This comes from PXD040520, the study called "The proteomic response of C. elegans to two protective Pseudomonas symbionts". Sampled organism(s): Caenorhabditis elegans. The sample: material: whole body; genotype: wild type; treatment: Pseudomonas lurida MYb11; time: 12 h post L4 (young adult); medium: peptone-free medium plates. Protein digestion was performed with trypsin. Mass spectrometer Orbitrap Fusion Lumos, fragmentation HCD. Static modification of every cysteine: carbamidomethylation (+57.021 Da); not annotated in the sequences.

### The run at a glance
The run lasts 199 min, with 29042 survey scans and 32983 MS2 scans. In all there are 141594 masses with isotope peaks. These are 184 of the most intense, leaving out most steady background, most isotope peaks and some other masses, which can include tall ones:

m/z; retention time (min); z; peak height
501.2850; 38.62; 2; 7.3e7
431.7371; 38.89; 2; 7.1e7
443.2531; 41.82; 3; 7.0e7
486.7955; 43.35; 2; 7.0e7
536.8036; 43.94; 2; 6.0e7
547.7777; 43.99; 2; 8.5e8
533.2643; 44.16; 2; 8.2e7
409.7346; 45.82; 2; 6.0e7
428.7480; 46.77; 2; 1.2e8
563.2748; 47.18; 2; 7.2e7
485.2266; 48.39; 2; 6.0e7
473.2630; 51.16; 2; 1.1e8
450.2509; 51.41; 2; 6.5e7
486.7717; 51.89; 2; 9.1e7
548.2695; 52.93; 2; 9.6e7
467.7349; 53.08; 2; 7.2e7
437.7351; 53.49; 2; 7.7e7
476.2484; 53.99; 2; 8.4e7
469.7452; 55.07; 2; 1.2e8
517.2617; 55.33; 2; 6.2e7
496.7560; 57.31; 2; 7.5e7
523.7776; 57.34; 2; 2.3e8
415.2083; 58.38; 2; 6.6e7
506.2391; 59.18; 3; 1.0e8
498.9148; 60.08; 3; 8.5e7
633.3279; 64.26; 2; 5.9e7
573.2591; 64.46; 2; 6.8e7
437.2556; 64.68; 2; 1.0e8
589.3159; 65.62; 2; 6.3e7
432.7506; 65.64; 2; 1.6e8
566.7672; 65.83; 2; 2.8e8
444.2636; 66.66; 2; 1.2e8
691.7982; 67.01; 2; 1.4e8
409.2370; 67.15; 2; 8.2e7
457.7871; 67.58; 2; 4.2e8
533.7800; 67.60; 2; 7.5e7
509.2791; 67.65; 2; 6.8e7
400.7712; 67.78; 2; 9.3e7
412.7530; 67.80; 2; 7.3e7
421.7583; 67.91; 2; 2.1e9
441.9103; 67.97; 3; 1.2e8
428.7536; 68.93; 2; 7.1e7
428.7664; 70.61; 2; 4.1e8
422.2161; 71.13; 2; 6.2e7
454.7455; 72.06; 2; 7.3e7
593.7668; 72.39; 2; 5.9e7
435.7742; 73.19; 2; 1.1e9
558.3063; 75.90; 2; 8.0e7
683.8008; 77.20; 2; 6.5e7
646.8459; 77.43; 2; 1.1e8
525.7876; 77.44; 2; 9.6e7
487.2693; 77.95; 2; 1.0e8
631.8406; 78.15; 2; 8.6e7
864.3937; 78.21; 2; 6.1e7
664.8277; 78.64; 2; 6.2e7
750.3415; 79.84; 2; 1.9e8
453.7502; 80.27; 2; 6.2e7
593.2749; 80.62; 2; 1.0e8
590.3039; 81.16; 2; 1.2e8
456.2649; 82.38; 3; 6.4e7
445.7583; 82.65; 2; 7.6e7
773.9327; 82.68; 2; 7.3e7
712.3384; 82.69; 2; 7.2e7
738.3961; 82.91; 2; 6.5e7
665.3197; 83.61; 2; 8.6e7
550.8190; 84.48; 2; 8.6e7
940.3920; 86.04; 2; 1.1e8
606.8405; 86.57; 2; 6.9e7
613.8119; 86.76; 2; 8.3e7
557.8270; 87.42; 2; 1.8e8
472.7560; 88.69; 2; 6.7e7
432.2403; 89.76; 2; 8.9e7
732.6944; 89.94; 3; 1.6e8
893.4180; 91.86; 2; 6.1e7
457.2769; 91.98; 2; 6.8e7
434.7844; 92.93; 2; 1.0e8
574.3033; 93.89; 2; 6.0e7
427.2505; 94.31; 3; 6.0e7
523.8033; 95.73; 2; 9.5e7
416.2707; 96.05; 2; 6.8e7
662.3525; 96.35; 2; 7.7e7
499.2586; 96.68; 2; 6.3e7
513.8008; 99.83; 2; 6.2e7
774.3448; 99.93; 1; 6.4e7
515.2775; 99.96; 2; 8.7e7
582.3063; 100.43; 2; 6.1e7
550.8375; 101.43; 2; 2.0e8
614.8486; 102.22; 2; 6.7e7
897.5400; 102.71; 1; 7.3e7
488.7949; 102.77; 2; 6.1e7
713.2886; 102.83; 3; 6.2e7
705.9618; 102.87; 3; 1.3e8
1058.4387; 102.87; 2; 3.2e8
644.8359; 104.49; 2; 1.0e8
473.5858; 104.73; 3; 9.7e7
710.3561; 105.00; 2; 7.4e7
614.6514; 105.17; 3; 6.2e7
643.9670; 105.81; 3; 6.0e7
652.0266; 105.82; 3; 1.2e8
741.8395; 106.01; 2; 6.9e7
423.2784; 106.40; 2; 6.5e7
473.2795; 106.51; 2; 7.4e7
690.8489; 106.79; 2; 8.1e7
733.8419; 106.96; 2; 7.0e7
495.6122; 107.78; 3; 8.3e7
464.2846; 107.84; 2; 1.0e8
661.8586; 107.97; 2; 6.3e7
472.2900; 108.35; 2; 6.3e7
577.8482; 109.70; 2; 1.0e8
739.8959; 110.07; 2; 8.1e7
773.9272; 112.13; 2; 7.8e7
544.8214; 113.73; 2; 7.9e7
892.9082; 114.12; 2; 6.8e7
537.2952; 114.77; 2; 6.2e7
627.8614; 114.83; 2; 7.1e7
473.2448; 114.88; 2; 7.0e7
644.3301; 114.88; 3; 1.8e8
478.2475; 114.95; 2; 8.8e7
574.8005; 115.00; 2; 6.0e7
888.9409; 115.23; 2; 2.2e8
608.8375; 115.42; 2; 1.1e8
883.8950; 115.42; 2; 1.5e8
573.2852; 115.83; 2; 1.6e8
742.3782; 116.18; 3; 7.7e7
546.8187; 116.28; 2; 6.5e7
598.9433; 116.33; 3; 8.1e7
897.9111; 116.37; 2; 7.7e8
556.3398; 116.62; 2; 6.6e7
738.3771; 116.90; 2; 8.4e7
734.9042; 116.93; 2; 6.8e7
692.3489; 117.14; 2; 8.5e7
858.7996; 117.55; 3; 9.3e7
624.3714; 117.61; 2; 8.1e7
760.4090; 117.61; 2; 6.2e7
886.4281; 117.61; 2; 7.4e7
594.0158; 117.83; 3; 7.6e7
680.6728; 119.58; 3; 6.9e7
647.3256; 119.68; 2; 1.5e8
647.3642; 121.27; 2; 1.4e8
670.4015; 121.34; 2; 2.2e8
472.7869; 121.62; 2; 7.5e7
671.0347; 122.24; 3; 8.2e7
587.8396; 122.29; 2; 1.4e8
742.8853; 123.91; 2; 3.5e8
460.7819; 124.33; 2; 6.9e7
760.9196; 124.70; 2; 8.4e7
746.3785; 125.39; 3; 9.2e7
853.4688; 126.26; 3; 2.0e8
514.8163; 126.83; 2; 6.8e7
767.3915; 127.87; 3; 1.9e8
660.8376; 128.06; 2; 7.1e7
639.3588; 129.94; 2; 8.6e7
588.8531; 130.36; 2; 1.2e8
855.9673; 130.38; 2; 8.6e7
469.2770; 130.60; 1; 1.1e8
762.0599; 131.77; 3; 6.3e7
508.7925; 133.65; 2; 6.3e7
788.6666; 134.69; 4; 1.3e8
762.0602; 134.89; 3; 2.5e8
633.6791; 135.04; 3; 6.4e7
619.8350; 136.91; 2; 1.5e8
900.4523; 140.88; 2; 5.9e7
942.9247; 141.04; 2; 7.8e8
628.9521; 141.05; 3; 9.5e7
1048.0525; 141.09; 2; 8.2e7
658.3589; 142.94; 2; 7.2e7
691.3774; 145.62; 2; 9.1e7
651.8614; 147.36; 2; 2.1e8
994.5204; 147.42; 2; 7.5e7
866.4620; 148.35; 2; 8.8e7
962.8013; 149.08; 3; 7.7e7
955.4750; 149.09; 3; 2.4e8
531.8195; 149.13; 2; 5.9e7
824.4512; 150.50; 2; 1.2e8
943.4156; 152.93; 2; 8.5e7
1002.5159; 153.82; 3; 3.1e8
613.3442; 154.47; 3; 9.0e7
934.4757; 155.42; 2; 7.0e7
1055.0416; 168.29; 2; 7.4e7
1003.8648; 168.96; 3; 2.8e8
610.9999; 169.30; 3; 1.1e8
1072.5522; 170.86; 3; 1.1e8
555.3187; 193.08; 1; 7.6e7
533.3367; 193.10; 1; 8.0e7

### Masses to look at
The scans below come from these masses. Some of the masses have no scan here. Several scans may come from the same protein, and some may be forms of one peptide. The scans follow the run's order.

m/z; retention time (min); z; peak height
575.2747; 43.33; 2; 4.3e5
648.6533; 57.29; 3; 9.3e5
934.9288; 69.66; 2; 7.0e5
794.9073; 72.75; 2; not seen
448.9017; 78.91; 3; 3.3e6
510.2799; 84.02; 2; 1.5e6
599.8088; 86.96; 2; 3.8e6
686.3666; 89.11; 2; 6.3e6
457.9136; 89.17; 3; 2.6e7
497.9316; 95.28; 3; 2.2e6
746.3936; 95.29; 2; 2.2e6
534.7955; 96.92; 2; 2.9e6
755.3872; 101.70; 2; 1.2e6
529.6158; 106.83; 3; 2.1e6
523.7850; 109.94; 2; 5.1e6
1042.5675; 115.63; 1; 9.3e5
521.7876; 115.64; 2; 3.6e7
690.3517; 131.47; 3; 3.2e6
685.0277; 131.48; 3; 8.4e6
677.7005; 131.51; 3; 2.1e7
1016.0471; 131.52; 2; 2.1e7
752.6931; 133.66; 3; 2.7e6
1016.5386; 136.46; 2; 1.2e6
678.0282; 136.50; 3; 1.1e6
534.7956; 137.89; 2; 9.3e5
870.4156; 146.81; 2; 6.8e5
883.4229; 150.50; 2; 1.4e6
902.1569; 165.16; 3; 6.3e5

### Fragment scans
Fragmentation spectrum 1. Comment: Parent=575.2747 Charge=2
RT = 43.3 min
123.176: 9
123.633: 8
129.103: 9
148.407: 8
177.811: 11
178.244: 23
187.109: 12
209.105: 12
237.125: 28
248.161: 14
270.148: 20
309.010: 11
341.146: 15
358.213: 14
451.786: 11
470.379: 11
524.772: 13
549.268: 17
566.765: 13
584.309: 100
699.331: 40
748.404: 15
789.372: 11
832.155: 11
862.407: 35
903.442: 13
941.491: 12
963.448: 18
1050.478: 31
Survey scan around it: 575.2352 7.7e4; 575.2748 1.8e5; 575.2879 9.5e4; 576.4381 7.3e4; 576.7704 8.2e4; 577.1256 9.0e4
Proposed sequence: VSTYDPENPK
Chance of being right: 0.99
Source protein: NADH:flavin oxidoreductase/NADH oxidase N-terminal domain-containing protein (CELE_F17A9.4, O16214)
Peak annotations: 584.309 -> y5; 699.331 -> y6; 862.407 -> y7; 1050.478 -> y9; 270.148 -> b3-H2O; 963.448 -> y8; 341.146 -> internal PEN; 358.213 -> y3; 566.765 -> prec-NH3^2; 187.109 -> b2; 129.103 -> y1-H2O

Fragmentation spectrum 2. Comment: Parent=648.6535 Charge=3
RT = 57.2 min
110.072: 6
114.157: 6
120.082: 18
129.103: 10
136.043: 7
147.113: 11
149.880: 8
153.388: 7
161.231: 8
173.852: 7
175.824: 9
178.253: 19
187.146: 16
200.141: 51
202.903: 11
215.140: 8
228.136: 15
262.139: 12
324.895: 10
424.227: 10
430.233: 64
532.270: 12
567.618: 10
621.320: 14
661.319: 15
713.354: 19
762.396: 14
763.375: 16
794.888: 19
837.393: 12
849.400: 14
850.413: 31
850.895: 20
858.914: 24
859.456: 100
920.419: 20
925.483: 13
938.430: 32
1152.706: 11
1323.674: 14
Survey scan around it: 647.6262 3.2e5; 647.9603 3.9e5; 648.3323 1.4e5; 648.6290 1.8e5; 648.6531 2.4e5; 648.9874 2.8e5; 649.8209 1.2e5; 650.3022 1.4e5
Proposed sequence: NIQGHASETFPGKDTVDK
Chance of being right: 0.99
Source protein: long-chain-fatty-acid--CoA ligase (acs-4, Q20121)
Peak annotations: 859.456 -> y8; 430.233 -> y8^2; 200.141 -> a2; 938.430 -> b9; 850.413 -> y16-NH3^2; 858.914 -> y16^2; 920.419 -> b9-H2O; 794.888 -> y15^2; 120.082 -> imm. F; 228.136 -> b2; 621.320 -> b6; 762.396 -> y7; 532.270 -> b5-H2O; 262.139 -> y2; 837.393 -> b8; 147.113 -> y1; 129.103 -> y1-H2O; 110.072 -> imm. H

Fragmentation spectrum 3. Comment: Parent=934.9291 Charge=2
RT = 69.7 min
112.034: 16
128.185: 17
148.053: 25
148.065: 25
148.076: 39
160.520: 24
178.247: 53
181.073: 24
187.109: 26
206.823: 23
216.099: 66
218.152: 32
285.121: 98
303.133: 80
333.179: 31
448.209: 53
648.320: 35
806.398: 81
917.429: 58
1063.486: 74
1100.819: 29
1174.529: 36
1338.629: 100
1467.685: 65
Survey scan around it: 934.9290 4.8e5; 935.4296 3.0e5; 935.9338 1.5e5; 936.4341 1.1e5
Proposed sequence: TNSVEFQEQGTTVDDAK
Chance of being right: 0.99
Source protein: NADH:flavin oxidoreductase/NADH oxidase N-terminal domain-containing protein (CELE_F17A9.4, O16214)
Peak annotations: 1338.629 -> y12; 285.121 -> b3-H2O; 806.398 -> y8; 303.133 -> b3; 1063.486 -> b9; 216.099 -> b2; 1467.685 -> y13; 917.429 -> y9-NH3; 448.209 -> y4; 1174.529 -> y11-NH3; 648.320 -> y6; 218.152 -> y2; 333.179 -> y3; 187.109 -> internal SV

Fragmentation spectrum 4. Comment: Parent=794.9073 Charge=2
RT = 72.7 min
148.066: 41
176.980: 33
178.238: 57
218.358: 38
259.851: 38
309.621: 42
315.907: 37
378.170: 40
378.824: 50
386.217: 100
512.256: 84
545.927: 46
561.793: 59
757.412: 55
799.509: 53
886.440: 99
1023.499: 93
Proposed sequence: (pyro)-QLIEVHEDKQPGGR
Chance of being right: 0.90
Source protein: long-chain-fatty-acid--CoA ligase (acs-4, Q20121)
Peak annotations: 386.217 -> y4; 886.440 -> y8; 1023.499 -> y9; 512.256 -> y9^2; 561.793 -> y10^2; 757.412 -> y7

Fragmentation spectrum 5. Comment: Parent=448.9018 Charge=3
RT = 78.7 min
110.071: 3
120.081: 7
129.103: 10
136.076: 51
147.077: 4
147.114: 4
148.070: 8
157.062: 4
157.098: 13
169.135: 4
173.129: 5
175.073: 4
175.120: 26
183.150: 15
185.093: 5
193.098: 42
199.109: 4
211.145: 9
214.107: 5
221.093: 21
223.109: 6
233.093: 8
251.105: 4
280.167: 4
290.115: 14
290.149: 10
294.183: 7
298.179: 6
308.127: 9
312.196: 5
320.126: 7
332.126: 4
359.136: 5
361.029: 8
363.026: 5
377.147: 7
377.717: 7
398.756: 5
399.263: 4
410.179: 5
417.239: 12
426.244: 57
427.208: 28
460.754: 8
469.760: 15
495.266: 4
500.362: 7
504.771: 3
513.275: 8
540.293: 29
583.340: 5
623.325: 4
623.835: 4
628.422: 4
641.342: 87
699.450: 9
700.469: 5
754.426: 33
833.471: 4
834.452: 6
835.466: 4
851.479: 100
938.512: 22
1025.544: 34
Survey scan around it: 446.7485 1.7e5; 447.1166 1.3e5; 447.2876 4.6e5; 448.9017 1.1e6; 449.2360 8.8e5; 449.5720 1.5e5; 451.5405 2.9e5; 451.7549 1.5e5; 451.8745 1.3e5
Proposed sequence: VGYSSPLTLHDR
Chance of being right: 0.99
Source protein: long-chain-fatty-acid--CoA ligase (acs-4, Q20121)
Peak annotations: 851.479 -> y7; 641.342 -> y5; 426.244 -> y7^2; 136.076 -> imm. Y; 193.098 -> internal GY-CO; 1025.544 -> y9; 754.426 -> y6; 540.293 -> y4; 427.208 -> y3; 175.120 -> y1; 938.512 -> y8; 221.093 -> internal GY; 469.760 -> y8^2; 183.150 -> internal PL-CO; 290.115 -> internal GYS-H2O; 157.098 -> b2; 417.239 -> y7-H2O^2; 129.103 -> a2; 290.149 -> y2; 211.145 -> internal PL; 308.127 -> internal GYS; 513.275 -> y9^2; 233.093 -> internal YS-H2O; 460.754 -> y8-H2O^2; 377.717 -> y6^2; 294.183 -> internal PLT-H2O; 834.452 -> y7-NH3; 223.109 -> internal YS-CO; 298.179 -> internal SPL; 214.107 -> y3^2; 312.196 -> internal PLT; 410.179 -> y3-NH3; 185.093 -> internal SP; 280.167 -> internal SPL-H2O; 157.062 -> internal SS-H2O; 175.073 -> internal SS; 623.325 -> y11^2; 147.077 -> internal SS-CO; 833.471 -> y7-H2O; 251.105 -> internal YS; 110.071 -> imm. H

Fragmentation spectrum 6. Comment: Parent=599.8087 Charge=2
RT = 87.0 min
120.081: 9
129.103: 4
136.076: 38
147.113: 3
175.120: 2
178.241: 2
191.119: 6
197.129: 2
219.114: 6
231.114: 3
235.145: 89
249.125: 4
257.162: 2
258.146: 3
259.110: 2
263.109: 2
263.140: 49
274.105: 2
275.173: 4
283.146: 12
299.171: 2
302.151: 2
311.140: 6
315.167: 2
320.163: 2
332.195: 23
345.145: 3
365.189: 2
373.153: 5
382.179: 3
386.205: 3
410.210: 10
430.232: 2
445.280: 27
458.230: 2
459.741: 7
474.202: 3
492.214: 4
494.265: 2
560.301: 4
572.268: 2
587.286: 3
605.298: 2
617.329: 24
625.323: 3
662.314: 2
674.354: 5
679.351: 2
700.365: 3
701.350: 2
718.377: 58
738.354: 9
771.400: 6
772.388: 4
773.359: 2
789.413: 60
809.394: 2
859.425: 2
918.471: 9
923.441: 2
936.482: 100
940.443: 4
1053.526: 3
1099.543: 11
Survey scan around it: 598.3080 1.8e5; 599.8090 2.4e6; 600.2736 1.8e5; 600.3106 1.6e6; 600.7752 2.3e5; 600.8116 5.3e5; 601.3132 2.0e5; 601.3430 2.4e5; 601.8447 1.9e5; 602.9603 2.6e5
Proposed sequence: VYFATGDIGQK
Chance of being right: 0.99
Source protein: long-chain-fatty-acid--CoA ligase (acs-4, Q20121)
Peak annotations: 936.482 -> y9; 235.145 -> a2; 789.413 -> y8; 718.377 -> y7; 263.140 -> b2; 136.076 -> imm. Y; 445.280 -> y4; 617.329 -> y6; 332.195 -> y3; 283.146 -> internal YF-CO; 1099.543 -> y10; 410.210 -> b3; 120.081 -> imm. F; 918.471 -> y9-H2O; 459.741 -> y9-H2O^2; 219.114 -> internal FA; 191.119 -> internal FA-CO; 771.400 -> y8-H2O; 311.140 -> internal YF; 560.301 -> y5; 772.388 -> y8-NH3; 275.173 -> y2; 129.103 -> y1-H2O; 700.365 -> y7-H2O; 147.113 -> y1; 258.146 -> y2-NH3; 345.145 -> internal ATGD; 382.179 -> internal YFA; 386.205 -> y8-H2O^2; 320.163 -> internal FAT; 701.350 -> y7-NH3; 302.151 -> internal FAT-H2O; 257.162 -> y2-H2O; 315.167 -> y3-NH3; 274.105 -> internal TGD; 299.171 -> internal IGQ

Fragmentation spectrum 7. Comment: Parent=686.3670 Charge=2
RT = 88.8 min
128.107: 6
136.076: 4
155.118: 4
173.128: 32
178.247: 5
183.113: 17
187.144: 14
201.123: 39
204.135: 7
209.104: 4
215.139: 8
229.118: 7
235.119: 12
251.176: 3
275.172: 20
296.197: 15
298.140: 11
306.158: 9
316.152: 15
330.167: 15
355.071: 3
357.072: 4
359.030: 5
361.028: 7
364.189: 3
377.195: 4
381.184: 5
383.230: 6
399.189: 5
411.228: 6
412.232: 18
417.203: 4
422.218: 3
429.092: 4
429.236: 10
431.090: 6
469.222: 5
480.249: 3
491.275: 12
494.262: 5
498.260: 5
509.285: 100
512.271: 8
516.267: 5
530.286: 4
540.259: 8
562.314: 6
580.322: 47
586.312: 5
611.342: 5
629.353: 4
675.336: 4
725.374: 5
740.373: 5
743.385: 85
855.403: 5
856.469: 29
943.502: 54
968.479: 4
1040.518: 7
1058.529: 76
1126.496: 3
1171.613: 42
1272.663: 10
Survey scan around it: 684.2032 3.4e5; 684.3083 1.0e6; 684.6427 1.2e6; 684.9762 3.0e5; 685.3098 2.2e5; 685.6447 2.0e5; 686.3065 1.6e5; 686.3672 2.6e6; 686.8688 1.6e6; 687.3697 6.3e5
Proposed sequence: VTLDSLYAPHAGK
Chance of being right: 0.99
Source protein: Probable voltage-dependent anion-selective channel (vdac-1, Q21752)
Peak annotations: 509.285 -> y5; 743.385 -> y7; 1058.529 -> y10; 943.502 -> y9; 580.322 -> y6; 1171.613 -> y11; 201.123 -> b2; 173.128 -> a2; 856.469 -> y8; 275.172 -> y3; 412.232 -> y4; 183.113 -> b2-H2O; 316.152 -> internal LDS; 296.197 -> b3-H2O; 330.167 -> internal TLD; 187.144 -> internal TL-CO; 235.119 -> internal PH; 298.140 -> internal LDS-H2O; 1272.663 -> y12; 429.236 -> b4; 306.158 -> internal APH; 215.139 -> internal TL; 229.118 -> internal LD; 1040.518 -> y10-H2O; 204.135 -> y2; 411.228 -> b4-H2O; 516.267 -> b5; 498.260 -> b5-H2O; 586.312 -> y11^2; 611.342 -> b6-H2O; 469.222 -> internal YAPH; 629.353 -> b6; 209.104 -> internal HA; 136.076 -> imm. Y; 377.195 -> internal APHA; 364.189 -> internal SLY

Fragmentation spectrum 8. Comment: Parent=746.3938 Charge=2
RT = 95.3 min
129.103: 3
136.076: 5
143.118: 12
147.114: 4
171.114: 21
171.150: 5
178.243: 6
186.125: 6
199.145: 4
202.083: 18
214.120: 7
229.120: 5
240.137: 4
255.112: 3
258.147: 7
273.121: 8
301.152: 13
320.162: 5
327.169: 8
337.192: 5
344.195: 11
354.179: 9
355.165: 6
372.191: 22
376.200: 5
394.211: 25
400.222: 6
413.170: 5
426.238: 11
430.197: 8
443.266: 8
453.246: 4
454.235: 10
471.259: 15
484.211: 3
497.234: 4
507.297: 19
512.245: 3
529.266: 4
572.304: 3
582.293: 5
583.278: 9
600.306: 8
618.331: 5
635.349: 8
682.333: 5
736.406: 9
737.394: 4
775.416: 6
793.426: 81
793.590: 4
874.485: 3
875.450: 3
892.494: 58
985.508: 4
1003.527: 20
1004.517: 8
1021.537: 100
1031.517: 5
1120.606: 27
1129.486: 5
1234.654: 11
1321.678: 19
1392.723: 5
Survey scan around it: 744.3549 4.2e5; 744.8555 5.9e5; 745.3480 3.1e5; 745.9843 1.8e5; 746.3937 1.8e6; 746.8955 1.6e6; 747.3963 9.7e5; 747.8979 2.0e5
Proposed sequence: VASNVEVGTQLGW(kyn)K
Chance of being right: 0.90
Source protein: Probable voltage-dependent anion-selective channel (vdac-1, Q21752)
Peak annotations: 1021.537 -> y9; 793.426 -> y7; 892.494 -> y8; 1120.606 -> y10; 394.211 -> y3; 372.191 -> b4; 171.114 -> b2; 1003.527 -> y9-H2O; 1321.678 -> y12; 507.297 -> y4; 202.083 -> internal SN; 471.259 -> b5; 301.152 -> internal SNV; 143.118 -> a2; 1234.654 -> y11; 344.195 -> a4; 454.235 -> b5-NH3; 736.406 -> y6; 583.278 -> b6-NH3; 354.179 -> b4-H2O; 443.266 -> a5; 600.306 -> b6; 1004.517 -> y9-NH3; 273.121 -> internal ASN; 430.197 -> internal SNVE; 635.349 -> y5; 258.147 -> b3; 214.120 -> internal NV; 355.165 -> b4-NH3; 775.416 -> y7-H2O; 400.222 -> internal GTQL; 186.125 -> internal NV-CO; 582.293 -> b6-H2O; 1392.723 -> y13; 376.200 -> y3-H2O; 229.120 -> internal VE; 618.331 -> y5-NH3; 337.192 -> y2; 320.162 -> y2-NH3; 147.114 -> y1; 985.508 -> b10; 737.394 -> prec-H2O^2; 240.137 -> b3-H2O; 453.246 -> b5-H2O; 129.103 -> y1-H2O; 874.485 -> y8-H2O; 255.112 -> internal ASN-H2O

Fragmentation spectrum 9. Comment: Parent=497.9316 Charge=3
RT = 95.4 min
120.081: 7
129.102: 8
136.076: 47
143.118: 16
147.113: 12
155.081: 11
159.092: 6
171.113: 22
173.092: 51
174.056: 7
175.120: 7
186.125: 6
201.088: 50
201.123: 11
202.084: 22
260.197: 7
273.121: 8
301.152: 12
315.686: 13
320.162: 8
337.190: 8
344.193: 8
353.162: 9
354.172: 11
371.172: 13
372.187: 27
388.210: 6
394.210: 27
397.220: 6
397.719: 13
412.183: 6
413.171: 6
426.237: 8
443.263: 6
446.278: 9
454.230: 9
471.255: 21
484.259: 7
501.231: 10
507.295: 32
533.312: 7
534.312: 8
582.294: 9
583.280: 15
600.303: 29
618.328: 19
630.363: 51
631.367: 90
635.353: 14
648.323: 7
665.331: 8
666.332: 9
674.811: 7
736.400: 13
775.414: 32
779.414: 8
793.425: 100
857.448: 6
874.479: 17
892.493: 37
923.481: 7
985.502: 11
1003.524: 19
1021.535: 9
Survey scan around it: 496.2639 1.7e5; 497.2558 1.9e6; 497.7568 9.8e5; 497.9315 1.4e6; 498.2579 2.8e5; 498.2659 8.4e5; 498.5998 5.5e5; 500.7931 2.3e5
Same neutral mass as scan 8, in a different charge state and at about the same time. Shared peaks include that scan's y2, y3, y4, y5, y6, y7, y8 and y9.
Proposed sequence: VASNVEVGTQLGW(kyn)K
Chance of being right: 0.90
Source protein: Probable voltage-dependent anion-selective channel (vdac-1, Q21752)
Peak annotations: 793.425 -> y7; 892.493 -> y8; 507.295 -> y4; 775.414 -> y7-H2O; 600.303 -> b6; 394.210 -> y3; 372.187 -> b4; 202.084 -> internal SN; 171.113 -> b2; 471.255 -> b5; 618.328 -> y5-NH3; 1003.524 -> y9-H2O; 874.479 -> y8-H2O; 143.118 -> a2; 583.280 -> b6-NH3; 635.353 -> y5; 736.400 -> y6; 301.152 -> internal SNV; 147.113 -> y1; 985.502 -> b10; 454.230 -> b5-NH3; 582.294 -> b6-H2O; 1021.535 -> y9; 129.102 -> y1-H2O; 344.193 -> a4; 337.190 -> y2; 273.121 -> internal ASN; 320.162 -> y2-NH3; 857.448 -> b9; 443.263 -> a5; 388.210 -> y7-H2O^2; 397.220 -> y7^2; 159.092 -> imm. W

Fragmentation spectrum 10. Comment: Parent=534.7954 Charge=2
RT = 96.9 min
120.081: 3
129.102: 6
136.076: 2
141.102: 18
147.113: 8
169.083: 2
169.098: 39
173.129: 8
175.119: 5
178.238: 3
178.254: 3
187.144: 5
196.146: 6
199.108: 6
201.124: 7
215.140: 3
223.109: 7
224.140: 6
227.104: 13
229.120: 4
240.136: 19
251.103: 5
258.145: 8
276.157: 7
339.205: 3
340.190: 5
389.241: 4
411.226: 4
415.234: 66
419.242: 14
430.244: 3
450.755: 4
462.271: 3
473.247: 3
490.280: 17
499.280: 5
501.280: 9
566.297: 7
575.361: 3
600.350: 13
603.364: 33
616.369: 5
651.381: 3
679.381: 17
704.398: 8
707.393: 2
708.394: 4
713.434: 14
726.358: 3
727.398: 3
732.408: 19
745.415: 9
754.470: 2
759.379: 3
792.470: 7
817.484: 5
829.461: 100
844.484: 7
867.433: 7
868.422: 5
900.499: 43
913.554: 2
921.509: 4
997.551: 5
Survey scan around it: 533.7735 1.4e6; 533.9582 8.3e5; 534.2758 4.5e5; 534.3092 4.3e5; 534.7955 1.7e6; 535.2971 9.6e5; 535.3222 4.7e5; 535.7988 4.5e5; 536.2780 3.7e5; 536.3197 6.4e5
Proposed sequence: APAPELAPFR
Chance of being right: 0.99
Source protein: long-chain-fatty-acid--CoA ligase (acs-4, Q20121)
Peak annotations: 829.461 -> y7; 415.234 -> y7^2; 900.499 -> y8; 169.098 -> b2; 603.364 -> y5; 732.408 -> y6; 240.136 -> b3; 141.102 -> a2; 490.280 -> y4; 419.242 -> y3; 227.104 -> internal PE; 199.108 -> internal PE-CO; 340.190 -> internal PEL; 175.119 -> y1; 499.280 -> y9^2; 997.551 -> y9; 411.226 -> internal APEL; 450.755 -> y8^2; 120.081 -> imm. F

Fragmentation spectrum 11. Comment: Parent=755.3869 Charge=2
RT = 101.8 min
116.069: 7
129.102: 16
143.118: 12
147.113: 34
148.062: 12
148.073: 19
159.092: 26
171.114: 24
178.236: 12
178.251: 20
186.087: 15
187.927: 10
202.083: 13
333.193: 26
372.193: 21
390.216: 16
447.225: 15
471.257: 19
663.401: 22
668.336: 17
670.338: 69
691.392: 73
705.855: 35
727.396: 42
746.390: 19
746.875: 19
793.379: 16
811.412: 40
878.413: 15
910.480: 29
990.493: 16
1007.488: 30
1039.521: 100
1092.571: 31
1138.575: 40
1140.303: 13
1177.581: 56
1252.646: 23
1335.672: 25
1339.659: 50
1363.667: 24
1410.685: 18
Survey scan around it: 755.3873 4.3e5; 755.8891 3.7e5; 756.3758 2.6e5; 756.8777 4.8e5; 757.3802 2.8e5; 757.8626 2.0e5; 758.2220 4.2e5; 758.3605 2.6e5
Proposed sequence: no reliable match

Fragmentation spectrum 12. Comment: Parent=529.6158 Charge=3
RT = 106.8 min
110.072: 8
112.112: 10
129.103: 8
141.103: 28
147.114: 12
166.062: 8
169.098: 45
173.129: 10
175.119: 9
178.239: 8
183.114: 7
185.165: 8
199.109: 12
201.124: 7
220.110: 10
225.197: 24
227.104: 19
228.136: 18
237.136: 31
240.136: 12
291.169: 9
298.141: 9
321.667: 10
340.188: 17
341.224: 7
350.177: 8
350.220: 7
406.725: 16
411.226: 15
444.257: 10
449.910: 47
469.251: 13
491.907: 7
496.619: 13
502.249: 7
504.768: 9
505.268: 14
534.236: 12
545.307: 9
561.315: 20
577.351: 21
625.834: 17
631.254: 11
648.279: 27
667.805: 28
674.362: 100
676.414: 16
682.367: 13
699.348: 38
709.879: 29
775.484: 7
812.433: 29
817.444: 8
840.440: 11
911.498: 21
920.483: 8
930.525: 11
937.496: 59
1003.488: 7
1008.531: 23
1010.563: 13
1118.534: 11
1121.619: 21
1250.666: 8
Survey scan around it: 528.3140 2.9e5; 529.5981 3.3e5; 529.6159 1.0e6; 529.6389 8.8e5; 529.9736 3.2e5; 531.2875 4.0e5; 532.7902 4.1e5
Compared with scan 10, this peptide measures about 518.25 Da heavier. Shared peaks include scan 10's b2 and b3. Shifted by that mass, divided by the ion's charge: scan 10's y3 to 937.496 (y7 here), y4 to 1008.531 (y8 here), y5 to 1121.619 (y9 here), y6 to 1250.666 (y10 here), y7^2 to 674.362 (y11^2 here).
Proposed sequence: APAPELAPFRDQFK
Chance of being right: 0.99
Source protein: long-chain-fatty-acid--CoA ligase (acs-4, Q20121)
Peak annotations: 674.362 -> y11^2; 937.496 -> y7; 449.910 -> y11^3; 169.098 -> b2; 709.879 -> y12^2; 141.103 -> a2; 1008.531 -> y8; 1121.619 -> y9; 561.315 -> y9^2; 340.188 -> internal PEL; 625.834 -> y10^2; 411.226 -> internal APEL; 469.251 -> y7^2; 240.136 -> b3; 147.114 -> y1; 840.440 -> y6; 298.141 -> internal APE; 504.768 -> y8^2; 1250.666 -> y10; 129.103 -> y1-H2O

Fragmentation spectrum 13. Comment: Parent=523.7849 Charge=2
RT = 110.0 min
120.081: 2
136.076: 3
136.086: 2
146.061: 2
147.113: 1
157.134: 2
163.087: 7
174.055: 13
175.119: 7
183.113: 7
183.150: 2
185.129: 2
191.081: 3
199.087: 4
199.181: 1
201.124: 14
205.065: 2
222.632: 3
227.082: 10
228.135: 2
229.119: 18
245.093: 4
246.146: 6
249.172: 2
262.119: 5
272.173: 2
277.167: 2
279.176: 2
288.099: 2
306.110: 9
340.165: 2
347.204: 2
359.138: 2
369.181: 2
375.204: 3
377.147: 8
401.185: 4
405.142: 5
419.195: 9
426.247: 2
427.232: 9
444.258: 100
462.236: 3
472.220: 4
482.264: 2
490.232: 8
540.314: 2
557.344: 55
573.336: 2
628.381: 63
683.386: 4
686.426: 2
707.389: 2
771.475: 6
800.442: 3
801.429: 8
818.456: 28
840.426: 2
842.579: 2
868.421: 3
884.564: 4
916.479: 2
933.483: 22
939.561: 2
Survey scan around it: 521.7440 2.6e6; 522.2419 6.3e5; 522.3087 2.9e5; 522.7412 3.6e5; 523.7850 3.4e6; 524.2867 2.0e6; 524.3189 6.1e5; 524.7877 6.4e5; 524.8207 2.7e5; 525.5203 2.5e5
Proposed sequence: LDW(kyn)ALPTAR
Chance of being right: 0.90
Source protein: Probable voltage-dependent anion-selective channel (vdac-1, Q21752)
Peak annotations: 444.258 -> y4; 628.381 -> y6; 557.344 -> y5; 818.456 -> y7; 933.483 -> y8; 229.119 -> b2; 201.124 -> a2; 419.195 -> b3; 306.110 -> internal DW(kyn); 427.232 -> y4-NH3; 490.232 -> b4; 377.147 -> internal DW(kyn)A; 175.119 -> y1; 262.119 -> internal W(kyn)A; 401.185 -> b3-H2O; 472.220 -> b4-H2O; 800.442 -> y7-H2O; 375.204 -> internal W(kyn)AL; 462.236 -> a4; 222.632 -> y4^2; 426.247 -> y4-H2O; 540.314 -> y5-NH3; 185.129 -> internal AL; 347.204 -> y3; 279.176 -> y5^2; 157.134 -> internal AL-CO

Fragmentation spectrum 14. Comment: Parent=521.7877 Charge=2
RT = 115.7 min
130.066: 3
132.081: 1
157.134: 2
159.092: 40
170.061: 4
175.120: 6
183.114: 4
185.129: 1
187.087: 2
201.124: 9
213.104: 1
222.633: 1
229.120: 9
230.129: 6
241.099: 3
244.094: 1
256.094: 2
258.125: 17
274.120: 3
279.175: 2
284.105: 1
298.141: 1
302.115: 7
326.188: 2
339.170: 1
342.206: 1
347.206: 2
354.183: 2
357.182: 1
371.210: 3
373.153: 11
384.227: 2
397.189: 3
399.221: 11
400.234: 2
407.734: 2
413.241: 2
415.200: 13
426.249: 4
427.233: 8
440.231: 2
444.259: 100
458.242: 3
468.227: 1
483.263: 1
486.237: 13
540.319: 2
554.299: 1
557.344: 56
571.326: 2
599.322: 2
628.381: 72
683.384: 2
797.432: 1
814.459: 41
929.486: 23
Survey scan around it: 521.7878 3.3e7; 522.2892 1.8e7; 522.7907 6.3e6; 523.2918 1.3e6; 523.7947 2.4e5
Relative to scan 13, this peptide measures about 3.99 Da lighter. Shared peaks include that scan's b2, y1, y3, y4, y4^2, y5, y5^2 and y6. Shifted by that mass: scan 13's b3 to 415.200, b4 to 486.237, y7 to 814.459, y8 to 929.486.
Proposed sequence: LDWALPTAR
Chance of being right: 0.99
Source protein: Probable voltage-dependent anion-selective channel (vdac-1, Q21752)
Peak annotations: 444.259 -> y4; 628.381 -> y6; 557.344 -> y5; 814.459 -> y7; 159.092 -> imm. W; 929.486 -> y8; 258.125 -> internal WA; 486.237 -> b4; 415.200 -> b3; 373.153 -> internal DWA; 399.221 -> y7-NH3^2; 229.120 -> b2; 201.124 -> a2; 427.233 -> y4-NH3; 302.115 -> internal DW; 230.129 -> internal WA-CO; 175.120 -> y1; 426.249 -> y4-H2O; 371.210 -> internal WAL; 274.120 -> internal DW-CO; 458.242 -> a4; 397.189 -> b3-H2O; 540.319 -> y5-NH3; 347.206 -> y3; 157.134 -> internal AL-CO; 407.734 -> y7^2; 571.326 -> a5; 599.322 -> b5; 279.175 -> y5^2; 185.129 -> internal AL; 222.633 -> y4^2; 468.227 -> b4-H2O

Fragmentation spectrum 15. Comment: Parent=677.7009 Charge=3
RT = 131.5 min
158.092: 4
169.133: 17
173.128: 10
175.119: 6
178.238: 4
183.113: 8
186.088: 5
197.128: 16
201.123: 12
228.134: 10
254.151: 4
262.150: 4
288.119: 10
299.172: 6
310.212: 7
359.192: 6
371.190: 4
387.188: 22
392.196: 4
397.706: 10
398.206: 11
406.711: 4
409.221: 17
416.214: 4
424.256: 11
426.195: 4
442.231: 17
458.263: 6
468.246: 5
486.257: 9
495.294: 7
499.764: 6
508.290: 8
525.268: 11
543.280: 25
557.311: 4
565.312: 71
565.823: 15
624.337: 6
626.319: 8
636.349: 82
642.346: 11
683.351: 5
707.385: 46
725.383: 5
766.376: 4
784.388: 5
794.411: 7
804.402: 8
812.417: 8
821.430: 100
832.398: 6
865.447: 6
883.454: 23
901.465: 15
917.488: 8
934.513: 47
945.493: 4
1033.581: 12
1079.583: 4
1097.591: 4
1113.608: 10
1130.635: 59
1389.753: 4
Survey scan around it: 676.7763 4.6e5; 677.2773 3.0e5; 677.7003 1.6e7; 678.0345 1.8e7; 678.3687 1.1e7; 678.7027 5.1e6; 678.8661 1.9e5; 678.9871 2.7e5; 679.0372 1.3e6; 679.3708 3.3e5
Proposed sequence: VTADVGVTSAPVINAAGVFSR
Chance of being right: 0.99
Source protein: Probable voltage-dependent anion-selective channel (vdac-1, Q21752)
Peak annotations: 821.430 -> y8; 636.349 -> y6; 565.312 -> y5; 1130.635 -> y11; 934.513 -> y9; 707.385 -> y7; 543.280 -> b6; 883.454 -> b10-H2O; 387.188 -> b4; 409.221 -> y3; 169.133 -> internal PV-CO; 197.128 -> internal PV; 565.823 -> y11^2; 901.465 -> b10; 201.123 -> b2; 1033.581 -> y10; 424.256 -> internal PVIN; 525.268 -> b6-H2O; 642.346 -> b7; 173.128 -> a2; 288.119 -> internal TAD; 1113.608 -> y11-NH3; 228.134 -> internal IN; 486.257 -> b5; 917.488 -> y9-NH3; 508.290 -> y4; 804.402 -> y8-NH3; 812.417 -> b9-H2O; 183.113 -> b2-H2O; 495.294 -> internal PVINA; 310.212 -> internal PVI; 624.337 -> b7-H2O; 175.119 -> y1; 359.192 -> a4; 299.172 -> internal INA; 458.263 -> a5; 468.246 -> b5-H2O; 186.088 -> internal NA; 725.383 -> b8-H2O; 1079.583 -> b12-H2O; 262.150 -> y2; 392.196 -> y3-NH3; 158.092 -> y1-NH3; 1097.591 -> b12; 254.151 -> b3-H2O; 557.311 -> y11-NH3^2; 1389.753 -> y14

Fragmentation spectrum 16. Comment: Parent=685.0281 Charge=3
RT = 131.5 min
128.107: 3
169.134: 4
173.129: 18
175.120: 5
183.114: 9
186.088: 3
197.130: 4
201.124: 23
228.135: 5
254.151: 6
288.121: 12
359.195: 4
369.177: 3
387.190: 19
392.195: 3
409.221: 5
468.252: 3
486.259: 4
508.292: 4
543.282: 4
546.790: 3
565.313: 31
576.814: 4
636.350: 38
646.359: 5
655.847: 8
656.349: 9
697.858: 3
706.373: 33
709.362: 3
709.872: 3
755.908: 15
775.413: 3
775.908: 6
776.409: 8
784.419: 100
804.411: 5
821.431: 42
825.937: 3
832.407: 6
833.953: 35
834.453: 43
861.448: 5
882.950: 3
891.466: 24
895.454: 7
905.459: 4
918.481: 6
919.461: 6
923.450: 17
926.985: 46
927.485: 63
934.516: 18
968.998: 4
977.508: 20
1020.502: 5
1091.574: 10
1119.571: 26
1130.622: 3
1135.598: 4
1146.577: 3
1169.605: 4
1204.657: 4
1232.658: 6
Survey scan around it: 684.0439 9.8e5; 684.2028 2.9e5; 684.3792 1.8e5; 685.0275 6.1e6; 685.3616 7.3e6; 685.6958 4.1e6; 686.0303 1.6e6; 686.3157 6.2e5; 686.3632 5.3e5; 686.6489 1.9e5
Proposed sequence: unknown

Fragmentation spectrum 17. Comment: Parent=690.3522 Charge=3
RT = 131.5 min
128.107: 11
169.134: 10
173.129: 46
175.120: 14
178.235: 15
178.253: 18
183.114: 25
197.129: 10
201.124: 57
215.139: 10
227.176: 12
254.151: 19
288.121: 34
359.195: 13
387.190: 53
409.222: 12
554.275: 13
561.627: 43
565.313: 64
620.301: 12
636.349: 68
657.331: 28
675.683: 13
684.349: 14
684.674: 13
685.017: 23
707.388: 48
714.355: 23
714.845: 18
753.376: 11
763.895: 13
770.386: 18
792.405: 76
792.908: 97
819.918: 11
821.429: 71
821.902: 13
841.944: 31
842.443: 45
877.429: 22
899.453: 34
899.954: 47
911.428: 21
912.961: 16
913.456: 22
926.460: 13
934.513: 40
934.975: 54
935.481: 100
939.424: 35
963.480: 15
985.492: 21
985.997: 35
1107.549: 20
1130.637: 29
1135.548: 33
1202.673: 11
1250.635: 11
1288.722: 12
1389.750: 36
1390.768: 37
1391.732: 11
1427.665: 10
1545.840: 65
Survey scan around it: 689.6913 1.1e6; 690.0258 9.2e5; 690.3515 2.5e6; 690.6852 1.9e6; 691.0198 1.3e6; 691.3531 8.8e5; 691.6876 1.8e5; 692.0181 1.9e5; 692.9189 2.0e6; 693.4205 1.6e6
Proposed sequence: none found

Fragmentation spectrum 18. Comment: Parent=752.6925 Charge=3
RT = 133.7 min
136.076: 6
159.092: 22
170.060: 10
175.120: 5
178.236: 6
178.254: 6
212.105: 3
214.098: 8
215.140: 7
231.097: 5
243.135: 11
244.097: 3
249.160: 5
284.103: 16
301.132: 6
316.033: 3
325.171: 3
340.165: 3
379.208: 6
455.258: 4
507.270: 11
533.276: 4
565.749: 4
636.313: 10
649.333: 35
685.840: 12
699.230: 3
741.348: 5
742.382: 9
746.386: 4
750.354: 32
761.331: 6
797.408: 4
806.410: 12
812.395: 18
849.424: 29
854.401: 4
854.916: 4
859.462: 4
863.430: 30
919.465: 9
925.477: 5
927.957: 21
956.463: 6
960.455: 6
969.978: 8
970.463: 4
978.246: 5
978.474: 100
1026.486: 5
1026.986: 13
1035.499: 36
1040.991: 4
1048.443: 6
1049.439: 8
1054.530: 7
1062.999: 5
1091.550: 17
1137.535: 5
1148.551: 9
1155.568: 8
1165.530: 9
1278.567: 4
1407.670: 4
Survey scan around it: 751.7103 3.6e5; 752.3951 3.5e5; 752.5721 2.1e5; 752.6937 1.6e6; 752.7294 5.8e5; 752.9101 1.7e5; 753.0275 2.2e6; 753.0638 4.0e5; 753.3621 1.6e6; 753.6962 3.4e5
Proposed sequence: no confident match

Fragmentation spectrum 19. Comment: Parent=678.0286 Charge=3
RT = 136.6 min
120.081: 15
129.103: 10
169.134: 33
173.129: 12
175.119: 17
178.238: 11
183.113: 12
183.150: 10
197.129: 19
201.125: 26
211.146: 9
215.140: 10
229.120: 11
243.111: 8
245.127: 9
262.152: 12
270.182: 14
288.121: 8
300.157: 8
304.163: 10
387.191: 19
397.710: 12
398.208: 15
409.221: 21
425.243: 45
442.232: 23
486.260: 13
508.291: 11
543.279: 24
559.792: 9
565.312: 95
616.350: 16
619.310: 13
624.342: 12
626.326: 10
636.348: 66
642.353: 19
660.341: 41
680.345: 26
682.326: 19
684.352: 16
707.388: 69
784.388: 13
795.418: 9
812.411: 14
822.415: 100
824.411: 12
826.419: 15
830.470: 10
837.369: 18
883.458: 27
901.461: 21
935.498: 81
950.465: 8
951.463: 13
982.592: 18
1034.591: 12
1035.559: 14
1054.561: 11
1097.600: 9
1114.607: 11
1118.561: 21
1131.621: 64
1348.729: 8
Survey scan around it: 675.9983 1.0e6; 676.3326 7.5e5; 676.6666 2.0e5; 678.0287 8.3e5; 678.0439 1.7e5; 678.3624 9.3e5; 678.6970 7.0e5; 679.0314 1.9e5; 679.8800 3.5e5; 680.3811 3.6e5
Relative to scan 15, the neutral mass is about 0.98 Da heavier. Shared peaks include that scan's b12, y1, y2, y3, y4, y5, y6 and y7. Moved by the same mass: that scan's y8 to 822.415, y9 to 935.498, y11 to 1131.621.
Proposed sequence: VTADVGVTSAPVIN(deam)AAGVFSR
Chance of being right: 0.99
Source protein: Probable voltage-dependent anion-selective channel (vdac-1, Q21752)
Peak annotations: 822.415 -> y8; 565.312 -> y5; 935.498 -> y9; 707.388 -> y7; 636.348 -> y6; 1131.621 -> y11; 425.243 -> internal PVIN(deam); 169.134 -> internal PV-CO; 883.458 -> b10-H2O; 201.125 -> b2; 543.279 -> b6; 901.461 -> b10; 409.221 -> y3; 387.191 -> b4; 642.353 -> b7; 197.129 -> internal PV; 175.119 -> y1; 120.081 -> imm. F; 812.411 -> b9-H2O; 486.260 -> b5; 183.113 -> b2-H2O; 173.129 -> a2; 262.152 -> y2; 624.342 -> b7-H2O; 508.291 -> y4; 1114.607 -> y11-NH3; 229.120 -> internal IN(deam); 1097.600 -> b12; 245.127 -> y2-NH3; 288.121 -> internal TAD; 300.157 -> internal IN(deam)A

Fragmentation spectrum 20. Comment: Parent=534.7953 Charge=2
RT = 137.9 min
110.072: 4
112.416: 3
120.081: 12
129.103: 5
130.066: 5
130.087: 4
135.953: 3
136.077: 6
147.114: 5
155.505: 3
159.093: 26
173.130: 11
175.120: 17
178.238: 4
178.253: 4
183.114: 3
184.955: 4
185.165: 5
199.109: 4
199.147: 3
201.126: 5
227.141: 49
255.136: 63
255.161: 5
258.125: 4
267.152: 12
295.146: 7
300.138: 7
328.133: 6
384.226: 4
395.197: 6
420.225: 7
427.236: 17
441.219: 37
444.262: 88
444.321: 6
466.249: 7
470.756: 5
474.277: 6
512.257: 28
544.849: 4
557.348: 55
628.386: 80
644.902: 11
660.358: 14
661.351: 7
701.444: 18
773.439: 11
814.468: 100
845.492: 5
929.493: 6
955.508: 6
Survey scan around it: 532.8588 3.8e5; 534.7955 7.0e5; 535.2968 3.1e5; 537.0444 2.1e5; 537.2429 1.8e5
Compared with scan 14, the neutral mass is about 26.02 Da heavier. Recurring here: scan 14's y1, y4, y5, y6, y7 and y8. Shifted by that mass: scan 14's b2 to 255.136, b3 to 441.219, b4 to 512.257.
Proposed sequence: (+26)-LDWALPTAR
Chance of being right: 0.90
Source protein: Probable voltage-dependent anion-selective channel (vdac-1, Q21752)
Peak annotations: 814.468 -> y7; 444.262 -> y4; 628.386 -> y6; 255.136 -> b2; 557.348 -> y5; 227.141 -> a2; 441.219 -> b3; 512.257 -> b4; 159.093 -> imm. W; 175.120 -> y1; 427.236 -> y4-NH3; 929.493 -> y8; 258.125 -> internal WA; 199.109 -> internal PT

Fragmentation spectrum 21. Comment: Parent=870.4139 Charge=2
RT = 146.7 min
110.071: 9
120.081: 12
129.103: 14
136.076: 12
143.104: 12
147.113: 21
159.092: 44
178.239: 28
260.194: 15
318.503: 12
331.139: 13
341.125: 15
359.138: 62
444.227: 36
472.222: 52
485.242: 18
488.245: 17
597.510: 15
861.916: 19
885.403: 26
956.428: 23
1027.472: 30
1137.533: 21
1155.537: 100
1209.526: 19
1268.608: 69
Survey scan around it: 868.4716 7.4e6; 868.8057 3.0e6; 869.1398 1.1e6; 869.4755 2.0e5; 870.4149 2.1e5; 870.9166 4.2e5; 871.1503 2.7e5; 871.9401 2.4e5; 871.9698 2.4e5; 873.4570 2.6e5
Proposed sequence: DGWLIGAAATFDSSSNK
Chance of being right: 0.90
Source protein: Probable voltage-dependent anion-selective channel (vdac-1, Q21752)
Peak annotations: 1155.537 -> y12; 1268.608 -> y13; 359.138 -> b3; 472.222 -> b4; 159.092 -> imm. W; 444.227 -> a4; 1027.472 -> y10; 885.403 -> y8; 956.428 -> y9; 147.113 -> y1; 1137.533 -> y12-H2O; 861.916 -> prec-NH3^2; 341.125 -> b3-H2O; 129.103 -> y1-H2O; 331.139 -> a3; 120.081 -> imm. F

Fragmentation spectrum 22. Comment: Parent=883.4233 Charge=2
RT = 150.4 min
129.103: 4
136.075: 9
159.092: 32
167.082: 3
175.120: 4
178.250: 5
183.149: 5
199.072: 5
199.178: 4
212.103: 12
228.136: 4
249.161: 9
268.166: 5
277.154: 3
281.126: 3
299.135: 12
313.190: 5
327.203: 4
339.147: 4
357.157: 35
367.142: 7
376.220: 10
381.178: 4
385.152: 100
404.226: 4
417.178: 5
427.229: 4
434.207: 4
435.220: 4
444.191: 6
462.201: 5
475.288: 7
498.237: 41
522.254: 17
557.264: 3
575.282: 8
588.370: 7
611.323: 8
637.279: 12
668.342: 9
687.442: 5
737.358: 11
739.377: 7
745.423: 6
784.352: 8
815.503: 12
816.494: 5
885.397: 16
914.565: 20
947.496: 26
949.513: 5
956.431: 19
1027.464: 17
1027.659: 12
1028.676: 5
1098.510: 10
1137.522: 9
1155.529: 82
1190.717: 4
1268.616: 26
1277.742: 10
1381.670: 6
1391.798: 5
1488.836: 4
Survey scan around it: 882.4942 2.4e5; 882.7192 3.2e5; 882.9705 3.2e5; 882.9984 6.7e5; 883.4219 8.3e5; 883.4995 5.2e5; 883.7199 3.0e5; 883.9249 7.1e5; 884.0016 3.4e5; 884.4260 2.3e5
Against scan 21, the neutral mass is about 26.02 Da heavier. Shared peaks include that scan's y8, y9, y10, y12 and y13. Shifted by that mass: that scan's b3 to 385.152, b4 to 498.237.
Proposed sequence: (+26)-DGWLIGAAATFDSSSNK
Chance of being right: 0.90
Source protein: Probable voltage-dependent anion-selective channel (vdac-1, Q21752)
Peak annotations: 385.152 -> b3; 1155.529 -> y12; 498.237 -> b4; 357.157 -> a3; 159.092 -> imm. W; 1268.616 -> y13; 956.431 -> y9; 1027.464 -> y10; 522.254 -> y5; 885.397 -> y8; 637.279 -> y6; 1098.510 -> y11; 1137.522 -> y12-H2O; 668.342 -> b6; 611.323 -> b5; 784.352 -> y7; 367.142 -> b3-H2O; 739.377 -> b7; 199.072 -> b2; 313.190 -> internal IGAA; 129.103 -> y1-H2O; 435.220 -> y4

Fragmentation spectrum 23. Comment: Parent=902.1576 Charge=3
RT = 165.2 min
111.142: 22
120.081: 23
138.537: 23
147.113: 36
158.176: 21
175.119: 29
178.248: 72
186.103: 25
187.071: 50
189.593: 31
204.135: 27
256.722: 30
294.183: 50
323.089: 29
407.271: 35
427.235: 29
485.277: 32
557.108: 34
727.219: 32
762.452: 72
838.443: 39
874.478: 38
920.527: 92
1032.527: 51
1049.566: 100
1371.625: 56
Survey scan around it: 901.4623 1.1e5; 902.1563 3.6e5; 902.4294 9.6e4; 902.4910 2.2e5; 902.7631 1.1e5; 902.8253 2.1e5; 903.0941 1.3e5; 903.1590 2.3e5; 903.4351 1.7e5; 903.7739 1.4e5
Proposed sequence: FGTILTGNVLVDPTNLESAGNAIIFK
Chance of being right: 0.60
Close rivals: none of these 0.40
Source protein: NADH:flavin oxidoreductase/NADH oxidase N-terminal domain-containing protein (CELE_F17A9.4, O16214), if the peptide is right
Peak annotations: 1049.566 -> y10; 920.527 -> y9; 762.452 -> y7; 1032.527 -> y10-NH3; 294.183 -> y2; 147.113 -> y1; 407.271 -> y3; 204.135 -> y3^2; 120.081 -> imm. F

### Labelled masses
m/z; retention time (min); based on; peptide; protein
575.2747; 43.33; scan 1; VSTYDPENPK; NADH:flavin oxidoreductase/NADH oxidase N-terminal domain-containing protein (O16214)
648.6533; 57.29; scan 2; NIQGHASETFPGKDTVDK; acs-4
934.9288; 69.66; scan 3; TNSVEFQEQGTTVDDAK; NADH:flavin oxidoreductase/NADH oxidase N-terminal domain-containing protein (O16214)
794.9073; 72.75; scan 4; (pyro)-QLIEVHEDKQPGGR; acs-4
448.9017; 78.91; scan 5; VGYSSPLTLHDR; acs-4
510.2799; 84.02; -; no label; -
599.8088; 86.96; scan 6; VYFATGDIGQK; acs-4
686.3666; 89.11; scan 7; VTLDSLYAPHAGK; vdac-1
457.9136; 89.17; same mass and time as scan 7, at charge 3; VTLDSLYAPHAGK; vdac-1
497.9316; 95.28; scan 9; VASNVEVGTQLGW(kyn)K; vdac-1
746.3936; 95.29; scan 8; VASNVEVGTQLGW(kyn)K; vdac-1
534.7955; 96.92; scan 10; APAPELAPFR; acs-4
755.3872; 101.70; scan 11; no label; -
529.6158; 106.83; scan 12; APAPELAPFRDQFK; acs-4
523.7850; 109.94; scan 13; LDW(kyn)ALPTAR; vdac-1
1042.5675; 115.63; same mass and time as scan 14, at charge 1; LDWALPTAR; vdac-1
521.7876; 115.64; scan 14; LDWALPTAR; vdac-1
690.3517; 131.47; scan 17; no label; -
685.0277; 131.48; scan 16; no label; -
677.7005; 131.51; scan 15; VTADVGVTSAPVINAAGVFSR; vdac-1
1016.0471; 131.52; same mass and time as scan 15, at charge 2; VTADVGVTSAPVINAAGVFSR; vdac-1
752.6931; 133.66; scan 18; no label; -
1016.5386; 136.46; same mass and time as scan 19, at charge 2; VTADVGVTSAPVIN(deam)AAGVFSR; vdac-1
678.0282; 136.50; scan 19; VTADVGVTSAPVIN(deam)AAGVFSR; vdac-1
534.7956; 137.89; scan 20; (+26)-LDWALPTAR; vdac-1
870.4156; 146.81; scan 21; DGWLIGAAATFDSSSNK; vdac-1
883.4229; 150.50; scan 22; (+26)-DGWLIGAAATFDSSSNK; vdac-1
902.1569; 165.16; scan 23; FGTILTGNVLVDPTNLESAGNAIIFK (uncertain); NADH:flavin oxidoreductase/NADH oxidase N-terminal domain-containing protein (O16214), if the peptide is right

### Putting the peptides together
- Scans 1 and 3: 2 peptides of NADH:flavin oxidoreductase/NADH oxidase N-terminal domain-containing protein (CELE_F17A9.4, O16214). These scans cover residues 42-51 and 251-267 of its 457 residues. Scan 23 may belong here too.
- Scans 2, 4, 5, 6, 10 and 12: 6 peptides of long-chain-fatty-acid--CoA ligase (acs-4, Q20121). These scans cover residues 80-97, 116-129, 251-264, 358-369 and 565-575 of its 731 residues.
- Scans 7, 8, 9, 13, 14, 15, 19, 20, 21 and 22: 5 peptides of Probable voltage-dependent anion-selective channel (vdac-1, Q21752). These scans cover residues 98-110, 117-163 and 198-211 of its 283 residues.